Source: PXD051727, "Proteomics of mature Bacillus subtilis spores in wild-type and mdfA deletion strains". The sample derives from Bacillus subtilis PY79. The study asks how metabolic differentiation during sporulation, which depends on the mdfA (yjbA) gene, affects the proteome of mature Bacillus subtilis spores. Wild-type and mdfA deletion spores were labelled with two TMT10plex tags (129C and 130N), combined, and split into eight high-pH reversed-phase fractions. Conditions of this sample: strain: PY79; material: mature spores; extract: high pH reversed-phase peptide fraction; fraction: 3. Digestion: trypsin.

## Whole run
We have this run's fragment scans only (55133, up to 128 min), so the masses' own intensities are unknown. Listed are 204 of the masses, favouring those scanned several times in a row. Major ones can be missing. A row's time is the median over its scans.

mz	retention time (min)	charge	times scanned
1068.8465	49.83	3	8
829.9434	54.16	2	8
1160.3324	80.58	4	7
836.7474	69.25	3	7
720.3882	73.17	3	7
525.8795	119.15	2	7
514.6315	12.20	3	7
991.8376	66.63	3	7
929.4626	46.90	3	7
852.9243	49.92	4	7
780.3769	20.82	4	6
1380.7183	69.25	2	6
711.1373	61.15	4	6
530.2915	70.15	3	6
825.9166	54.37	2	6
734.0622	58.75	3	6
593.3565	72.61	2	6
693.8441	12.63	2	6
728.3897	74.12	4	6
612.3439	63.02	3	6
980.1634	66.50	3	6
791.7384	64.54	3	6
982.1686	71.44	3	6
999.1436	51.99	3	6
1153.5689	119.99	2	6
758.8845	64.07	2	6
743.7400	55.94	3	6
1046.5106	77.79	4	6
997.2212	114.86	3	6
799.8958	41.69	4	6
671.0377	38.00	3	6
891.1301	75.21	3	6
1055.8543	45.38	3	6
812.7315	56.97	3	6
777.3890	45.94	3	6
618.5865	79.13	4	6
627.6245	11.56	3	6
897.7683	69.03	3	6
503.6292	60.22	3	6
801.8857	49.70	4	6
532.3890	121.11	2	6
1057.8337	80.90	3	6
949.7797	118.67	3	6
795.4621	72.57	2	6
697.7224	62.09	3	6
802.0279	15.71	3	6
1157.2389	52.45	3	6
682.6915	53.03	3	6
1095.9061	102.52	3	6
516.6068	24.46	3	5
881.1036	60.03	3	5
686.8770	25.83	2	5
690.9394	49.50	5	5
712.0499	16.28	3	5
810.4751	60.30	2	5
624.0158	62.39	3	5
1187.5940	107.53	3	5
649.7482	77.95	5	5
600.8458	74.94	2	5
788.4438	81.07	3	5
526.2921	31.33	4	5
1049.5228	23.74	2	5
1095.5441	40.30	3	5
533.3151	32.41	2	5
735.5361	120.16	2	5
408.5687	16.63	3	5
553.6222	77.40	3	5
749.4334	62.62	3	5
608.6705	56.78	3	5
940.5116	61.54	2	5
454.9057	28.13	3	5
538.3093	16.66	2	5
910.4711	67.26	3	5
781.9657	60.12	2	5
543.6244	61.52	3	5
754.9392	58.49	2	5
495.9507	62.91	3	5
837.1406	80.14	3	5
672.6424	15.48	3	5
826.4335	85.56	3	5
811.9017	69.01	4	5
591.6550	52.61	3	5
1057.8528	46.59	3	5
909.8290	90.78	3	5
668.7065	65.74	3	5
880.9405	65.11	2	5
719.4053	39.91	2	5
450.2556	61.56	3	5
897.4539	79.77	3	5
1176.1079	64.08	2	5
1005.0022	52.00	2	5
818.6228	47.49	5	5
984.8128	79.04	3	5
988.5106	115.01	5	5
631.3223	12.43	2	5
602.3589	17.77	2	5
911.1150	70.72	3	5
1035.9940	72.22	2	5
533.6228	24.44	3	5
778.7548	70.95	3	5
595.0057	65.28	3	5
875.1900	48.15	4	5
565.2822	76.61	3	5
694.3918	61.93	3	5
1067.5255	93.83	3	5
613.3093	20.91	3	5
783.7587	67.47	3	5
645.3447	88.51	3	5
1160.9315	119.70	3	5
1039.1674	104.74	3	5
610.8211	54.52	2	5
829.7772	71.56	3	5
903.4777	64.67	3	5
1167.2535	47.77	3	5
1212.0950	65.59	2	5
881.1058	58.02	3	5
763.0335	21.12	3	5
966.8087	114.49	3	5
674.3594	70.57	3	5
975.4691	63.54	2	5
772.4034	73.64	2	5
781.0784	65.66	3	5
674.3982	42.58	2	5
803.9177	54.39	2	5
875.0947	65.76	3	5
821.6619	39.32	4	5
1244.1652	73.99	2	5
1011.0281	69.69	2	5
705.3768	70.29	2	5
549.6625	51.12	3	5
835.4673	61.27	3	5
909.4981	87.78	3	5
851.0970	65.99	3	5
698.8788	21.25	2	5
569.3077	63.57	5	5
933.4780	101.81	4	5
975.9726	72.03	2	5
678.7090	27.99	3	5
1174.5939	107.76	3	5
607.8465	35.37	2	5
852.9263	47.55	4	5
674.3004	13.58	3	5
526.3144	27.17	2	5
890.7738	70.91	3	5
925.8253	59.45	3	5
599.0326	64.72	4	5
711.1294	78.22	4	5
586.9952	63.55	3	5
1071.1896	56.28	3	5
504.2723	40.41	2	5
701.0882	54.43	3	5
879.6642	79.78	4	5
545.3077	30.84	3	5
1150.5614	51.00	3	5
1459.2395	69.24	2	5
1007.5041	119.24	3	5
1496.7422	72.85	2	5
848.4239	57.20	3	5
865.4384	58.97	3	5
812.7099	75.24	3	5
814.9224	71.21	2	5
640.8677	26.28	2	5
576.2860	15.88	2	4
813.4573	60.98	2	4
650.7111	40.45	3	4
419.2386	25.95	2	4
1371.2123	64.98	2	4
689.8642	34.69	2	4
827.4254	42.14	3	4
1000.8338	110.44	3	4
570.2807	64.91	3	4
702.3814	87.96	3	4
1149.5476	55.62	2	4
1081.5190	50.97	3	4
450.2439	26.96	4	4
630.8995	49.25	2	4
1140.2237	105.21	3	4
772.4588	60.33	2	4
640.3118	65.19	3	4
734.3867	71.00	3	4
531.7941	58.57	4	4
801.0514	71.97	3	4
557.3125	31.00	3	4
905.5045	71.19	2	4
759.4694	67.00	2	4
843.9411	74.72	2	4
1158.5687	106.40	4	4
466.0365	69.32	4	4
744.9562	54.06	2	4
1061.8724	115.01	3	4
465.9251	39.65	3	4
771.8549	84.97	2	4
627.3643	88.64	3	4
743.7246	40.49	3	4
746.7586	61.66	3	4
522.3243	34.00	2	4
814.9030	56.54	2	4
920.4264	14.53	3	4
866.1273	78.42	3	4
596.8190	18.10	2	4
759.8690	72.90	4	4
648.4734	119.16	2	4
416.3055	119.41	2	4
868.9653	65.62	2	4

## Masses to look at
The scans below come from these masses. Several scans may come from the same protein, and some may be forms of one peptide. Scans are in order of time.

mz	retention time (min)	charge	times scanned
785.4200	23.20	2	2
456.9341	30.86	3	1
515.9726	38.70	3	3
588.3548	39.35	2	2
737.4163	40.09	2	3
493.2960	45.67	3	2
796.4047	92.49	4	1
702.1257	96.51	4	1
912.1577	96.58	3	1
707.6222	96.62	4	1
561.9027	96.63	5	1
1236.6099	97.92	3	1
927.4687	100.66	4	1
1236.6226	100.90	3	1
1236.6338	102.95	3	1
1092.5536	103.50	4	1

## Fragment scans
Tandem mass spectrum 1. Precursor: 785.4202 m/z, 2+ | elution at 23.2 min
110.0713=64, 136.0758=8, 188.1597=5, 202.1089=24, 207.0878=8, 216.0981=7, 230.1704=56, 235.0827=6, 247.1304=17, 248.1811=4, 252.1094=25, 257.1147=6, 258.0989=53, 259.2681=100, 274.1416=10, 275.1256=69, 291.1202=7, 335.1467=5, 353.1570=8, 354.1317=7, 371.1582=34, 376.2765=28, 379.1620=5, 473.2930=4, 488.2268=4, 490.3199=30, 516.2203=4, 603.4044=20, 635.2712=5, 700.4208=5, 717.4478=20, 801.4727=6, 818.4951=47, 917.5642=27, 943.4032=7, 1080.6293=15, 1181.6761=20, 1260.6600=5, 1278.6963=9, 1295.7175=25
Proposed peptide: HHNTYVTNLNK(+229.16)
Estimated probability: 99%
Protein: Superoxide dismutase [Mn] (sodA, P54375)
Marked peaks: y1 = 376.2765, y2 = 490.3199, y3 = 603.4044, y4 = 717.4478, y5 = 818.4951, y6 = 917.5642, y7 = 1080.6293, y8 = 1181.6761, y9 = 1295.7175, b2 = 275.1256, y2-NH3 = 473.2930, y4-NH3 = 700.4208, y5-NH3 = 801.4727, y9-NH3 = 1278.6963, b2-H2O = 257.1147, b3-H2O = 371.1582, b5-H2O = 635.2712, a2 = 247.1304, int. NT = 216.0981, int. HN = 252.1094, int. HNT-H2O = 335.1467, int. HNT = 353.1570, int. NTY = 379.1620, int. HNTY = 516.2203, imm H = 110.0713, imm Y = 136.0758, cleaved tag = 230.1704

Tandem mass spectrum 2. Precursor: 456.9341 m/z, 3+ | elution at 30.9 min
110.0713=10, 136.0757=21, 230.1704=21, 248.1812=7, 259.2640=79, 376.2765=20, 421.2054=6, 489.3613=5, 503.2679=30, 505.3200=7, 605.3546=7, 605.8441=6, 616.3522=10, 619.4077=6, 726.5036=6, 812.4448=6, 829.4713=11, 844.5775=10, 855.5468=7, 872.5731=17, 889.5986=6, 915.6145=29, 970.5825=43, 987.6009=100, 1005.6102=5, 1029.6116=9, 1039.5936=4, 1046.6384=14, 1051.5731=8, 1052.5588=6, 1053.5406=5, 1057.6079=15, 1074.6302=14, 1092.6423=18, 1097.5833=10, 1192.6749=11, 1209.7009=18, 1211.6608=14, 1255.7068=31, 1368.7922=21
Proposed peptide: (+229.16)-RK(+229.16)EDSYL
Estimated probability: 80%
Protein: Na(+)/H(+) antiporter subunit G (mrpG, O05227), if the peptide is right
Marked peaks: b3 = 872.5731, b4 = 987.6009, b5 = 1074.6302, b2-NH3 = 726.5036, b3-NH3 = 855.5468, b4-NH3 = 970.5825, b5-NH3 = 1057.6079, a3 = 844.5775, a5 = 1046.6384, parent = 1368.7922, imm Y = 136.0757, cleaved tag = 230.1704

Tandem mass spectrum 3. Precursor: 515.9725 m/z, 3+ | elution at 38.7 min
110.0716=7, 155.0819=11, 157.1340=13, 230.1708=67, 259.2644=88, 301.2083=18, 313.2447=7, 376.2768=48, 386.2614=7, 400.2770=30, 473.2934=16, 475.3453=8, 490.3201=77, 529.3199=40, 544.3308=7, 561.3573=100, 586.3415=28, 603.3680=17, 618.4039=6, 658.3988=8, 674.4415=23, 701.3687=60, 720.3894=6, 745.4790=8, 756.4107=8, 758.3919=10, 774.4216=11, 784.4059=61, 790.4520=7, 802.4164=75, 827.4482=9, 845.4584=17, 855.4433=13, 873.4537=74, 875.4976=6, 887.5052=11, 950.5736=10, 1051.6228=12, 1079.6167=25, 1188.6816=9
Proposed peptide: (+229.16)-AVEGNTALANK(+229.16)
Estimated probability: 99%
Protein: Superoxide dismutase [Mn] (sodA, P54375)
Marked peaks: y1 = 376.2768, y2 = 490.3201, y3 = 561.3573, y4 = 674.4415, y5 = 745.4790, b1 = 301.2083, b2 = 400.2770, b3 = 529.3199, b4 = 586.3415, y2-NH3 = 473.2934, y3-NH3 = 544.3308, b6-NH3 = 784.4059, b7-NH3 = 855.4433, cleaved tag = 230.1708

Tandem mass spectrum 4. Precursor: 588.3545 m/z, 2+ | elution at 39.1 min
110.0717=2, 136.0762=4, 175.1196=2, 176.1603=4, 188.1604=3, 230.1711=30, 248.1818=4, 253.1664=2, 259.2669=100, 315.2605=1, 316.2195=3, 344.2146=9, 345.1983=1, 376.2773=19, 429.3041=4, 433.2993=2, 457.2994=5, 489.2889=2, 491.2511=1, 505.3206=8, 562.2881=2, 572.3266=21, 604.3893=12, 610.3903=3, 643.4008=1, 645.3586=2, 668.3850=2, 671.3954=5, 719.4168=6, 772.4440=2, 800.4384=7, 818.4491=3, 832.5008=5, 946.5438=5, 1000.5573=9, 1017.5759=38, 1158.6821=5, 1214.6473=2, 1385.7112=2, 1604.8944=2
Proposed peptide: (+229.16)-IGGDVEK(+229.16)
Estimated probability: 95%
Protein: HK97 gp10 family phage protein (QL281_07565, A0AAQ3ETC2)
Marked peaks: y1 = 376.2773, y2 = 505.3206, y3 = 604.3893, y4 = 719.4168, b3 = 457.2994, b4 = 572.3266, b5 = 671.3954, b6 = 800.4384, a1 = 315.2605, a3 = 429.3041, a5 = 643.4008, a6 = 772.4440, cleaved tag = 230.1711

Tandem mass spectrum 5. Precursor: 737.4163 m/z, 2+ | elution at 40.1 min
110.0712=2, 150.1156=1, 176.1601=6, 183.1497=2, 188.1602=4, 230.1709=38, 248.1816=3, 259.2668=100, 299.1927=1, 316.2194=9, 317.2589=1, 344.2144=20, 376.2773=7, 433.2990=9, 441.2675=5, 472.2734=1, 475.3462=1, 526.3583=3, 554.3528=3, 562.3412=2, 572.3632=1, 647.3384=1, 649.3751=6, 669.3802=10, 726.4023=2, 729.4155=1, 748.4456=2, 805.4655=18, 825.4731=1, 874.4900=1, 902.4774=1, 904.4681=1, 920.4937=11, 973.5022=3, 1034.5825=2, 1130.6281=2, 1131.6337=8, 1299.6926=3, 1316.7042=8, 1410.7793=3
Proposed peptide: (+229.16)-NPLDGVSEGK(+229.16)
Estimated probability: 99%
Protein: Aryl-phospho-beta-D-glucosidase BglC (bglC, P42403)
Marked peaks: y1 = 376.2773, y2 = 433.2990, y3 = 562.3412, y4 = 649.3751, y5 = 748.4456, y6 = 805.4655, y7 = 920.4937, y9 = 1130.6281, b1 = 344.2144, b2 = 441.2675, b3 = 554.3528, b4 = 669.3802, b5 = 726.4023, b6 = 825.4731, y7-H2O = 902.4774, a1 = 316.2194, a3 = 526.3583, cleaved tag = 230.1709

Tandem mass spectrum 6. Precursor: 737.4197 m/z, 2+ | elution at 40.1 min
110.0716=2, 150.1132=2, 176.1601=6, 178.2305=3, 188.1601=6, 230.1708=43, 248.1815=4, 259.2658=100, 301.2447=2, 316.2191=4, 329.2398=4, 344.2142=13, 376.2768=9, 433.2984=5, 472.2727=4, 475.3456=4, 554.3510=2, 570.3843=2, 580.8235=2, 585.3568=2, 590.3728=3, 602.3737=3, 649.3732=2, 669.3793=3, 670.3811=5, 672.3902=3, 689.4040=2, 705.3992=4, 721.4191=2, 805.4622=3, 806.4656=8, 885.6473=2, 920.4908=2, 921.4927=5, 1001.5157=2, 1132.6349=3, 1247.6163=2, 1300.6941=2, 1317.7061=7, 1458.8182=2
The same precursor as scan 5 and at about the same time. Shared peaks include that scan's b1, b3, b4, y1, y2, y4, y6 and y7.
Proposed peptide: (+229.16)-NPLDGVSEGK(+229.16)
Estimated probability: 99%
Protein: Aryl-phospho-beta-D-glucosidase BglC (bglC, P42403)
Marked peaks: y1 = 376.2768, y2 = 433.2984, y4 = 649.3732, y6 = 805.4622, y7 = 920.4908, b1 = 344.2142, b3 = 554.3510, b4 = 669.3793, a1 = 316.2191, cleaved tag = 230.1708

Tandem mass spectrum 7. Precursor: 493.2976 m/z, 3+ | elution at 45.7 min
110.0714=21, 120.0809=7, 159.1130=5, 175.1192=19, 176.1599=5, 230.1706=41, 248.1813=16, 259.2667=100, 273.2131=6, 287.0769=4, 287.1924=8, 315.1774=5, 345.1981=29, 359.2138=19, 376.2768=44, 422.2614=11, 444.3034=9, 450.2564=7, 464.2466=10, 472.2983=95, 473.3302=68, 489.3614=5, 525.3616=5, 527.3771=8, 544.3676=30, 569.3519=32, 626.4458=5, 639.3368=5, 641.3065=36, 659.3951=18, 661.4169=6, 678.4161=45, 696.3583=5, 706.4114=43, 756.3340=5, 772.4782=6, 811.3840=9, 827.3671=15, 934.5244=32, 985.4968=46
Proposed peptide: (+229.16)-ELPHIN(+0.98)APK(+229.16)
Estimated probability: 99%
Protein: Uncharacterized protein YtxO (ytxO, P46916)
Marked peaks: y1 = 376.2768, y2 = 473.3302, y3 = 544.3676, y4 = 659.3951, y5 = 772.4782, b1 = 359.2138, b2 = 472.2983, b3 = 569.3519, b4 = 706.4114, b6 = 934.5244, a2 = 444.3034, a4 = 678.4161, imm H = 110.0714, cleaved tag = 230.1706

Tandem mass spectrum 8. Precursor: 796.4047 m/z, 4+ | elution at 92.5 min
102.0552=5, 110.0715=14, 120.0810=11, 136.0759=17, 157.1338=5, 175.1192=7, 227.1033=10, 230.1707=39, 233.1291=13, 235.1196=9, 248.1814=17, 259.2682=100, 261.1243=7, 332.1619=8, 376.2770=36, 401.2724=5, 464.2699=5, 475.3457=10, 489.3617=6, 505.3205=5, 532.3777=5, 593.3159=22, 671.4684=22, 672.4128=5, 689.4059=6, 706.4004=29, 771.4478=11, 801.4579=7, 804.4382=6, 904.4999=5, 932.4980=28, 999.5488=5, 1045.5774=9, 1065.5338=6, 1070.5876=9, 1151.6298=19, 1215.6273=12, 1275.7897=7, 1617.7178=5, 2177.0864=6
Proposed peptide: (+229.16)-AYELPELPYAYDALEPHIDK(+229.16)ETM(+15.99)
Estimated probability: 90%
Protein: Superoxide dismutase [Mn] (sodA, P54375)
Marked peaks: y8 = 1215.6273, b2 = 464.2699, b3 = 593.3159, b4 = 706.4004, b6 = 932.4980, b7 = 1045.5774, y4-CH4SO = 689.4059, y5-CH4SO = 804.4382, y8-CH4SO = 1151.6298, a6 = 904.4999, int. PYA = 332.1619, imm E = 102.0552, imm H = 110.0715, imm Y = 136.0759, cleaved tag = 230.1707

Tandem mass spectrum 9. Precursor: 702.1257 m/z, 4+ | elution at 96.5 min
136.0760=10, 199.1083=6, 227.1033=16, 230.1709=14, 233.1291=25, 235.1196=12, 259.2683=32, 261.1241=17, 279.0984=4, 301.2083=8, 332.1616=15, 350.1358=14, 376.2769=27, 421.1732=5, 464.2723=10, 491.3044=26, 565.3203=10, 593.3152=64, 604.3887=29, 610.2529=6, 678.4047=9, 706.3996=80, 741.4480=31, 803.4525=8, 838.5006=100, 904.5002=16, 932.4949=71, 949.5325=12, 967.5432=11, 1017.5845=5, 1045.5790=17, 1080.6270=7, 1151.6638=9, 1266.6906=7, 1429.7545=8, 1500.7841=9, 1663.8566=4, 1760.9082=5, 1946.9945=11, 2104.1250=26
Compared with scan 8, the neutral mass is about 377.12 Da lighter. Recurring here: scan 8's b2, b3, b4, b6 and b7. Moved by the same mass: scan 8's y8 to 838.5006 (y5 here).
Proposed peptide: (+229.16)-AYELPELPYAYDALEPHIDK(+229.16)
Estimated probability: 99%
Protein: Superoxide dismutase [Mn] (sodA, P54375)
Marked peaks: y1 = 376.2769, y2 = 491.3044, y3 = 604.3887, y4 = 741.4480, y5 = 838.5006, y6 = 967.5432, y7 = 1080.6270, y8 = 1151.6638, y9 = 1266.6906, y10 = 1429.7545, y11 = 1500.7841, y12 = 1663.8566, y13 = 1760.9082, b1 = 301.2083, b2 = 464.2723, b3 = 593.3152, b4 = 706.3996, b5 = 803.4525, b6 = 932.4949, b7 = 1045.5790, y6-H2O = 949.5325, a3 = 565.3203, a4 = 678.4047, a6 = 904.5002, a7 = 1017.5845, int. PE-CO = 199.1083, int. PE = 227.1033, int. PY-CO = 233.1291, int. PH = 235.1196, int. PY = 261.1241, int. YD = 279.0984, int. PYA = 332.1616, int. AYD = 350.1358, int. AYDA = 421.1732, int. PYAYD = 610.2529, imm Y = 136.0760, cleaved tag = 230.1709

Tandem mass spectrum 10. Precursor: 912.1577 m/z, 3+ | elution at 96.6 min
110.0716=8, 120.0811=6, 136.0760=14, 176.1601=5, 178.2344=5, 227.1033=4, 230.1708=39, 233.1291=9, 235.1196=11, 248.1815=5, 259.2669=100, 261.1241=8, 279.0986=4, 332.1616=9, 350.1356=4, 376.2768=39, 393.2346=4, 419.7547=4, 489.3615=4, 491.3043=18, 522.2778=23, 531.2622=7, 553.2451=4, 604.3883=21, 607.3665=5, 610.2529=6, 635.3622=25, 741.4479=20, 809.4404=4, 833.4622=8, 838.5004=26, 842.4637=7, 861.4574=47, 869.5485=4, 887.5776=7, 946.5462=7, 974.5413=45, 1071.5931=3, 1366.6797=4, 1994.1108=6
Relative to scan 9, the neutral mass is about 71.02 Da lighter. Recurring here: that scan's y1, y2, y3, y4 and y5. Shifted by that mass: that scan's b4 to 635.3622 (b3 here), b6 to 861.4574 (b5 here), b7 to 974.5413 (b6 here).
Proposed peptide: (+229.16)-YELPELPYAYDALEPHIDK(+229.16)
Estimated probability: 90%
Protein: Superoxide dismutase [Mn] (sodA, P54375)
Marked peaks: y1 = 376.2768, y2 = 491.3043, y3 = 604.3883, y4 = 741.4479, y5 = 838.5004, y5++ = 419.7547, b1 = 393.2346, b2 = 522.2778, b3 = 635.3622, b5 = 861.4574, b6 = 974.5413, b7 = 1071.5931, a3 = 607.3665, a5 = 833.4622, a6 = 946.5462, int. PE = 227.1033, int. PY-CO = 233.1291, int. PH = 235.1196, int. PY = 261.1241, int. YD = 279.0986, int. PYA = 332.1616, int. AYD = 350.1356, int. PYAYD = 610.2529, imm H = 110.0716, imm Y = 136.0760, cleaved tag = 230.1708

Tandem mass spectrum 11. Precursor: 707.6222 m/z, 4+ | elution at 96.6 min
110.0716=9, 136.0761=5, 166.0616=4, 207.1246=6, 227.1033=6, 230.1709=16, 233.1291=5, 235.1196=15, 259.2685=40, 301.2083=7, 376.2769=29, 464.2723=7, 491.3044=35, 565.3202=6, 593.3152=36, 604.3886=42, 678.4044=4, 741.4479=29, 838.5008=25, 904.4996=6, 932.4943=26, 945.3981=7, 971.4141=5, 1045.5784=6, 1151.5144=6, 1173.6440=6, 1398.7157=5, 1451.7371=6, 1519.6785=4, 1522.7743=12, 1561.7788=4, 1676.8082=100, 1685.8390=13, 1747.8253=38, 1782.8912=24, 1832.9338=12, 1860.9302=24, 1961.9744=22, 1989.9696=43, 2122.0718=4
Against scan 9, this peptide measures about 21.99 Da heavier. Shared peaks include scan 9's b3, b6, b7, y1, y2, y3, y4 and y5. Moved by the same mass: scan 9's y10 to 1451.7371, y11 to 1522.7743, y12 to 1685.8390, y13 to 1782.8912.
Proposed peptide: (+229.16)-AYELPELPYAYDALEPHIDK(+229.16) plus a sodium ion in place of a proton (+21.982 Da), site not determined
Estimated probability: 90%
Protein: Superoxide dismutase [Mn] (sodA, P54375)
Marked peaks: y1 = 376.2769, y2 = 491.3044, y3 = 604.3886, y4 = 741.4479, y5 = 838.5008, y10 = 1451.7371, y11 = 1522.7743, y12 = 1685.8390, y13 = 1782.8912, y16 = 2122.0718, b1 = 301.2083, b2 = 464.2723, b3 = 593.3152, b6 = 932.4943, b7 = 1045.5784, b12 = 1676.8082, b14 = 1860.9302, b15 = 1989.9696, a3 = 565.3202, a6 = 904.4996, a14 = 1832.9338, a15 = 1961.9744, int. PH-CO = 207.1246, int. PE = 227.1033, int. PH = 235.1196, imm H = 110.0716, imm Y = 136.0761, cleaved tag = 230.1709

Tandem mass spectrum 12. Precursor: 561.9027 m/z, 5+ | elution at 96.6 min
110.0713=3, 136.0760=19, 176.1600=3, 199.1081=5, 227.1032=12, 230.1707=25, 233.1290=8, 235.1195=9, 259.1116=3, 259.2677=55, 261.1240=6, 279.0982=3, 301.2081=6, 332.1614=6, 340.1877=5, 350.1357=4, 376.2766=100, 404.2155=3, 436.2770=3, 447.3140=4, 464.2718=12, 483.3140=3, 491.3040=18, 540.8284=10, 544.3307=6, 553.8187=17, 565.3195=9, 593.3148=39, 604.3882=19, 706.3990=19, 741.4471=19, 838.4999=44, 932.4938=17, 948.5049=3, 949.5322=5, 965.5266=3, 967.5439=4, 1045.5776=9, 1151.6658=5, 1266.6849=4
Same neutral mass as scan 9, in a different charge state and at about the same time. Shared peaks include scan 9's y1, y2, y3, y4, y5, y6, y8 and y9.
Proposed peptide: (+229.16)-AYELPELPYAYDALEPHIDK(+229.16)
Estimated probability: 99%
Protein: Superoxide dismutase [Mn] (sodA, P54375)
Marked peaks: y1 = 376.2766, y2 = 491.3040, y3 = 604.3882, y4 = 741.4471, y5 = 838.4999, y6 = 967.5439, y8 = 1151.6658, y9 = 1266.6849, b1 = 301.2081, b2 = 464.2718, b3 = 593.3148, b4 = 706.3990, b6 = 932.4938, b7 = 1045.5776, y6-H2O = 949.5322, a2 = 436.2770, a3 = 565.3195, int. PE-CO = 199.1081, int. PE = 227.1032, int. PY-CO = 233.1290, int. PH = 235.1195, int. PY = 261.1240, int. YD = 279.0982, int. PYA = 332.1614, int. ELP = 340.1877, int. AYD = 350.1357, imm H = 110.0713, imm Y = 136.0760, cleaved tag = 230.1707

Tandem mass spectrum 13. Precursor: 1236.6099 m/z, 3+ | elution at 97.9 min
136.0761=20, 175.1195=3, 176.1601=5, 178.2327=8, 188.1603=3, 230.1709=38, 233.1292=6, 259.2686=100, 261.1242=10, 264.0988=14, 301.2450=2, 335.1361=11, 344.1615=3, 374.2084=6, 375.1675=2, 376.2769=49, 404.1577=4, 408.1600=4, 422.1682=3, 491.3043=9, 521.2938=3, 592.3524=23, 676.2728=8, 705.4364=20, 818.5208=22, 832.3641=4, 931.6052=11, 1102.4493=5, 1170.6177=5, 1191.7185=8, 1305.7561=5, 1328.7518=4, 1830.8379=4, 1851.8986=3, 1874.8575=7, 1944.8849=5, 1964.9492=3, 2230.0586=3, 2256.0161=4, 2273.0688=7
Proposed peptide: (+229.16)-YQLPVFITEN(+0.98)GLGEFDK(+229.16)VEDGTVQ(+0.98)DDYR
Estimated probability: 15%
Next best: (+229.16)-TSFVLENSTPRQNIHDSVDFNIEM(+15.99)IERGGR selected as M+1 [15%]
Different peptides fit this precursor.
Protein: Aryl-phospho-beta-D-glucosidase BglC (bglC, P42403), if the peptide is right
Marked peaks under the best match: y1 = 175.1195, y18 = 2273.0688, b2 = 521.2938, b8 = 1191.7185, y18-NH3 = 2256.0161, imm Y = 136.0761, cleaved tag = 230.1709

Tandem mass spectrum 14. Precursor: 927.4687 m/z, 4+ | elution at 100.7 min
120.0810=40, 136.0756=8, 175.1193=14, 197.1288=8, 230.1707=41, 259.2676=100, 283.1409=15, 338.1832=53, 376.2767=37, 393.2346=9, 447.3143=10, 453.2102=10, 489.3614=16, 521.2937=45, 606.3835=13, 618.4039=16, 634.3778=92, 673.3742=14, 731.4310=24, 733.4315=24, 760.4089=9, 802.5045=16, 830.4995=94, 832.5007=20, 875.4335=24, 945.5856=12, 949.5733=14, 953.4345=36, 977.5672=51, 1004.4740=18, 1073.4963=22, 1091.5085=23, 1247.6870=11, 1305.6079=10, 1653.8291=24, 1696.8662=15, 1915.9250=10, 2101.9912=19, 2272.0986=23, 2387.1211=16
Proposed peptide: (+229.16)-YQLPVFITEN(+0.98)GLGEFDK(+229.16)VEDGTVQDDYR
Estimated probability: 85%
Protein: Aryl-phospho-beta-D-glucosidase BglC (bglC, P42403)
Marked peaks: y1 = 175.1193, y2 = 338.1832, y3 = 453.2102, y8 = 953.4345, y12 = 1653.8291, y14 = 1915.9250, y16 = 2101.9912, y18 = 2272.0986, y19 = 2387.1211, b1 = 393.2346, b2 = 521.2937, b3 = 634.3778, b4 = 731.4310, b5 = 830.4995, b6 = 977.5672, a3 = 606.3835, a5 = 802.5045, a6 = 949.5733, int. PV = 197.1288, imm F = 120.0810, imm Y = 136.0756, cleaved tag = 230.1707

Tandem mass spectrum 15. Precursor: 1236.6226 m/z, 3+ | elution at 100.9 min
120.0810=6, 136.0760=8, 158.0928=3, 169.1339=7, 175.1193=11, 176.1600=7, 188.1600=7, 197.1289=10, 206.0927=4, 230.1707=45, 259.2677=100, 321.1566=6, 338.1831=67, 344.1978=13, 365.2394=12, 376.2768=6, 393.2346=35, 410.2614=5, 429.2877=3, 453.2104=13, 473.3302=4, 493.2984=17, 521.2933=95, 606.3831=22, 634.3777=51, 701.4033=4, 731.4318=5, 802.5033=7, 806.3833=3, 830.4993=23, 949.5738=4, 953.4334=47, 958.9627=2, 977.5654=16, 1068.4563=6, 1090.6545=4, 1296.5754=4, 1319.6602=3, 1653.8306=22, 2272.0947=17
Proposed peptide: (+229.16)-YQLPVFITEN(+0.98)GLGEFDK(+229.16)VEDGTVQDDYR selected as M+1
Estimated probability: 90%
Protein: Aryl-phospho-beta-D-glucosidase BglC (bglC, P42403)
Marked peaks: y1 = 175.1193, y2 = 338.1831, y3 = 453.2104, y8 = 953.4334, y9 = 1068.4563, y11 = 1296.5754, y12 = 1653.8306, y18 = 2272.0947, b1 = 393.2346, b2 = 521.2933, b3 = 634.3777, b4 = 731.4318, b5 = 830.4993, b6 = 977.5654, b7 = 1090.6545, y1-NH3 = 158.0928, y2-NH3 = 321.1566, a1 = 365.2394, a2 = 493.2984, a3 = 606.3831, a5 = 802.5033, a6 = 949.5738, int. PV-CO = 169.1339, int. PV = 197.1289, int. PVF = 344.1978, int. DK(+229.16)VE = 701.4033, imm F = 120.0810, imm Y = 136.0760, cleaved tag = 230.1707

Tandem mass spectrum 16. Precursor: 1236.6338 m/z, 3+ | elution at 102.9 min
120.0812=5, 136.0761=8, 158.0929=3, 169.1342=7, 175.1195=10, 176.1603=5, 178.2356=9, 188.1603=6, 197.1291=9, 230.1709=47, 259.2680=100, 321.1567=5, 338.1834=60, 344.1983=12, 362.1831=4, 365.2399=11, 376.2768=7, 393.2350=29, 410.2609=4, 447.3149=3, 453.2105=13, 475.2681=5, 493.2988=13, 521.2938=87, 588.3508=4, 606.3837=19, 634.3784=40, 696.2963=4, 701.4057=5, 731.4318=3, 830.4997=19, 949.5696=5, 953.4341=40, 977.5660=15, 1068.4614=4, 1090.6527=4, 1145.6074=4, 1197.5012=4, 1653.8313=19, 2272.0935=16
Proposed peptide: (+229.16)-YQLPVFITENGLGEFDK(+229.16)VEDGTVQDDYR selected as M+2
Estimated probability: 65%
Next best: (+229.16)-YQLPVFITEN(+0.98)GLGEFDK(+229.16)VEDGTVQDDYR selected as M+1 [30%]
Either deamidation, or the instrument picked a heavier isotope.
Protein: Aryl-phospho-beta-D-glucosidase BglC (bglC, P42403)
Marked peaks under the best match: y1 = 175.1195, y2 = 338.1834, y3 = 453.2105, y5 = 696.2963, y8 = 953.4341, y9 = 1068.4614, y10 = 1197.5012, y12 = 1653.8313, y18 = 2272.0935, b1 = 393.2350, b2 = 521.2938, b3 = 634.3784, b4 = 731.4318, b5 = 830.4997, b6 = 977.5660, b7 = 1090.6527, y1-NH3 = 158.0929, y2-NH3 = 321.1567, a1 = 365.2399, a2 = 493.2988, a3 = 606.3837, a6 = 949.5696, int. PV-CO = 169.1342, int. PV = 197.1291, int. PVF = 344.1983, int. DK(+229.16)VE = 701.4057, imm F = 120.0812, imm Y = 136.0761, cleaved tag = 230.1709

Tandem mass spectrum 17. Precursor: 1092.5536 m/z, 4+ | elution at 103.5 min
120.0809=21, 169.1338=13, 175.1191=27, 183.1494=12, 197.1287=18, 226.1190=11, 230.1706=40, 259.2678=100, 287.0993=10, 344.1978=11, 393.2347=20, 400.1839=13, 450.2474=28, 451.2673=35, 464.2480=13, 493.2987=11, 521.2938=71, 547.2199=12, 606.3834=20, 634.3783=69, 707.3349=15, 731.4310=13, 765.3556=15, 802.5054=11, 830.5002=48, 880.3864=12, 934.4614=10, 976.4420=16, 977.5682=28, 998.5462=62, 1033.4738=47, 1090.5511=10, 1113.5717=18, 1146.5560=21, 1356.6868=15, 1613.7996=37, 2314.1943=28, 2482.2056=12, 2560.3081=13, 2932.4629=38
Relative to scan 14, this peptide measures about 660.34 Da heavier. Recurring here: that scan's b1, b2, b3, b4, b5, b6 and y1. Shifted by that mass: scan 14's y3 to 1113.5717 (y8 here), y8 to 1613.7996 (y13 here), y12 to 2314.1943 (y17 here), y18 to 2932.4629 (y23 here).
Proposed peptide: (+229.16)-YQLPVFITEN(+0.98)GLGEFDK(+229.16)VEDGTVQDDYRIDYLR
Estimated probability: 85%
Protein: Aryl-phospho-beta-D-glucosidase BglC (bglC, P42403)
Marked peaks: y1 = 175.1191, y3 = 451.2673, y7 = 998.5462, y8 = 1113.5717, y13 = 1613.7996, y17 = 2314.1943, y23 = 2932.4629, b1 = 393.2347, b2 = 521.2938, b3 = 634.3783, b4 = 731.4310, b5 = 830.5002, b6 = 977.5682, a2 = 493.2987, a3 = 606.3834, a5 = 802.5054, int. PV-CO = 169.1338, int. PV = 197.1287, int. PVF = 344.1978, imm F = 120.0809, cleaved tag = 230.1706

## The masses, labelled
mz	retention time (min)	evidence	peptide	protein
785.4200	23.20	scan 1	HHNTYVTNLNK(+229.16)	sodA
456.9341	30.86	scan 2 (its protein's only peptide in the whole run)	(+229.16)-RK(+229.16)EDSYL (uncertain)	mrpG, if the peptide is right (rests on one peptide)
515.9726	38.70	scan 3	(+229.16)-AVEGNTALANK(+229.16)	sodA
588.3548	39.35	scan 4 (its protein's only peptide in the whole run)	(+229.16)-IGGDVEK(+229.16)	HK97 gp10 family phage protein (A0AAQ3ETC2) (rests on one peptide)
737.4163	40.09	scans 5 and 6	(+229.16)-NPLDGVSEGK(+229.16)	bglC
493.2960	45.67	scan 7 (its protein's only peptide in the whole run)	(+229.16)-ELPHIN(+0.98)APK(+229.16)	ytxO (rests on one peptide)
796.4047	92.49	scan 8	(+229.16)-AYELPELPYAYDALEPHIDK(+229.16)ETM(+15.99)	sodA
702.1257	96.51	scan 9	(+229.16)-AYELPELPYAYDALEPHIDK(+229.16)	sodA
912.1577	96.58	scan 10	(+229.16)-YELPELPYAYDALEPHIDK(+229.16)	sodA
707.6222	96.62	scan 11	(+229.16)-AYELPELPYAYDALEPHIDK(+229.16) + a sodium ion in place of a proton (+21.982 Da) (site open)	sodA
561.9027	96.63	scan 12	(+229.16)-AYELPELPYAYDALEPHIDK(+229.16)	sodA
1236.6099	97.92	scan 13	(+229.16)-YQLPVFITEN(+0.98)GLGEFDK(+229.16)VEDGTVQ(+0.98)DDYR (only a guess)	bglC, if the peptide is right
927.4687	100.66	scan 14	(+229.16)-YQLPVFITEN(+0.98)GLGEFDK(+229.16)VEDGTVQDDYR	bglC
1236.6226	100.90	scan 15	(+229.16)-YQLPVFITEN(+0.98)GLGEFDK(+229.16)VEDGTVQDDYR selected as M+1	bglC
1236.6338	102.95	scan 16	(+229.16)-YQLPVFITENGLGEFDK(+229.16)VEDGTVQDDYR selected as M+2 (uncertain)	bglC
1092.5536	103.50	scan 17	(+229.16)-YQLPVFITEN(+0.98)GLGEFDK(+229.16)VEDGTVQDDYRIDYLR	bglC

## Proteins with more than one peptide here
- Scans 1, 3, 8, 9, 10, 11 and 12: 5 peptides of Superoxide dismutase [Mn] (sodA, P54375). These scans cover residues 2-24 and 31-52 of its 202 residues.
- Scans 5, 6, 14, 15, 16 and 17: 3 peptides of Aryl-phospho-beta-D-glucosidase BglC (bglC, P42403). These scans cover residues 309-318 and 370-402 of its 477 residues. Scan 13 may belong here too.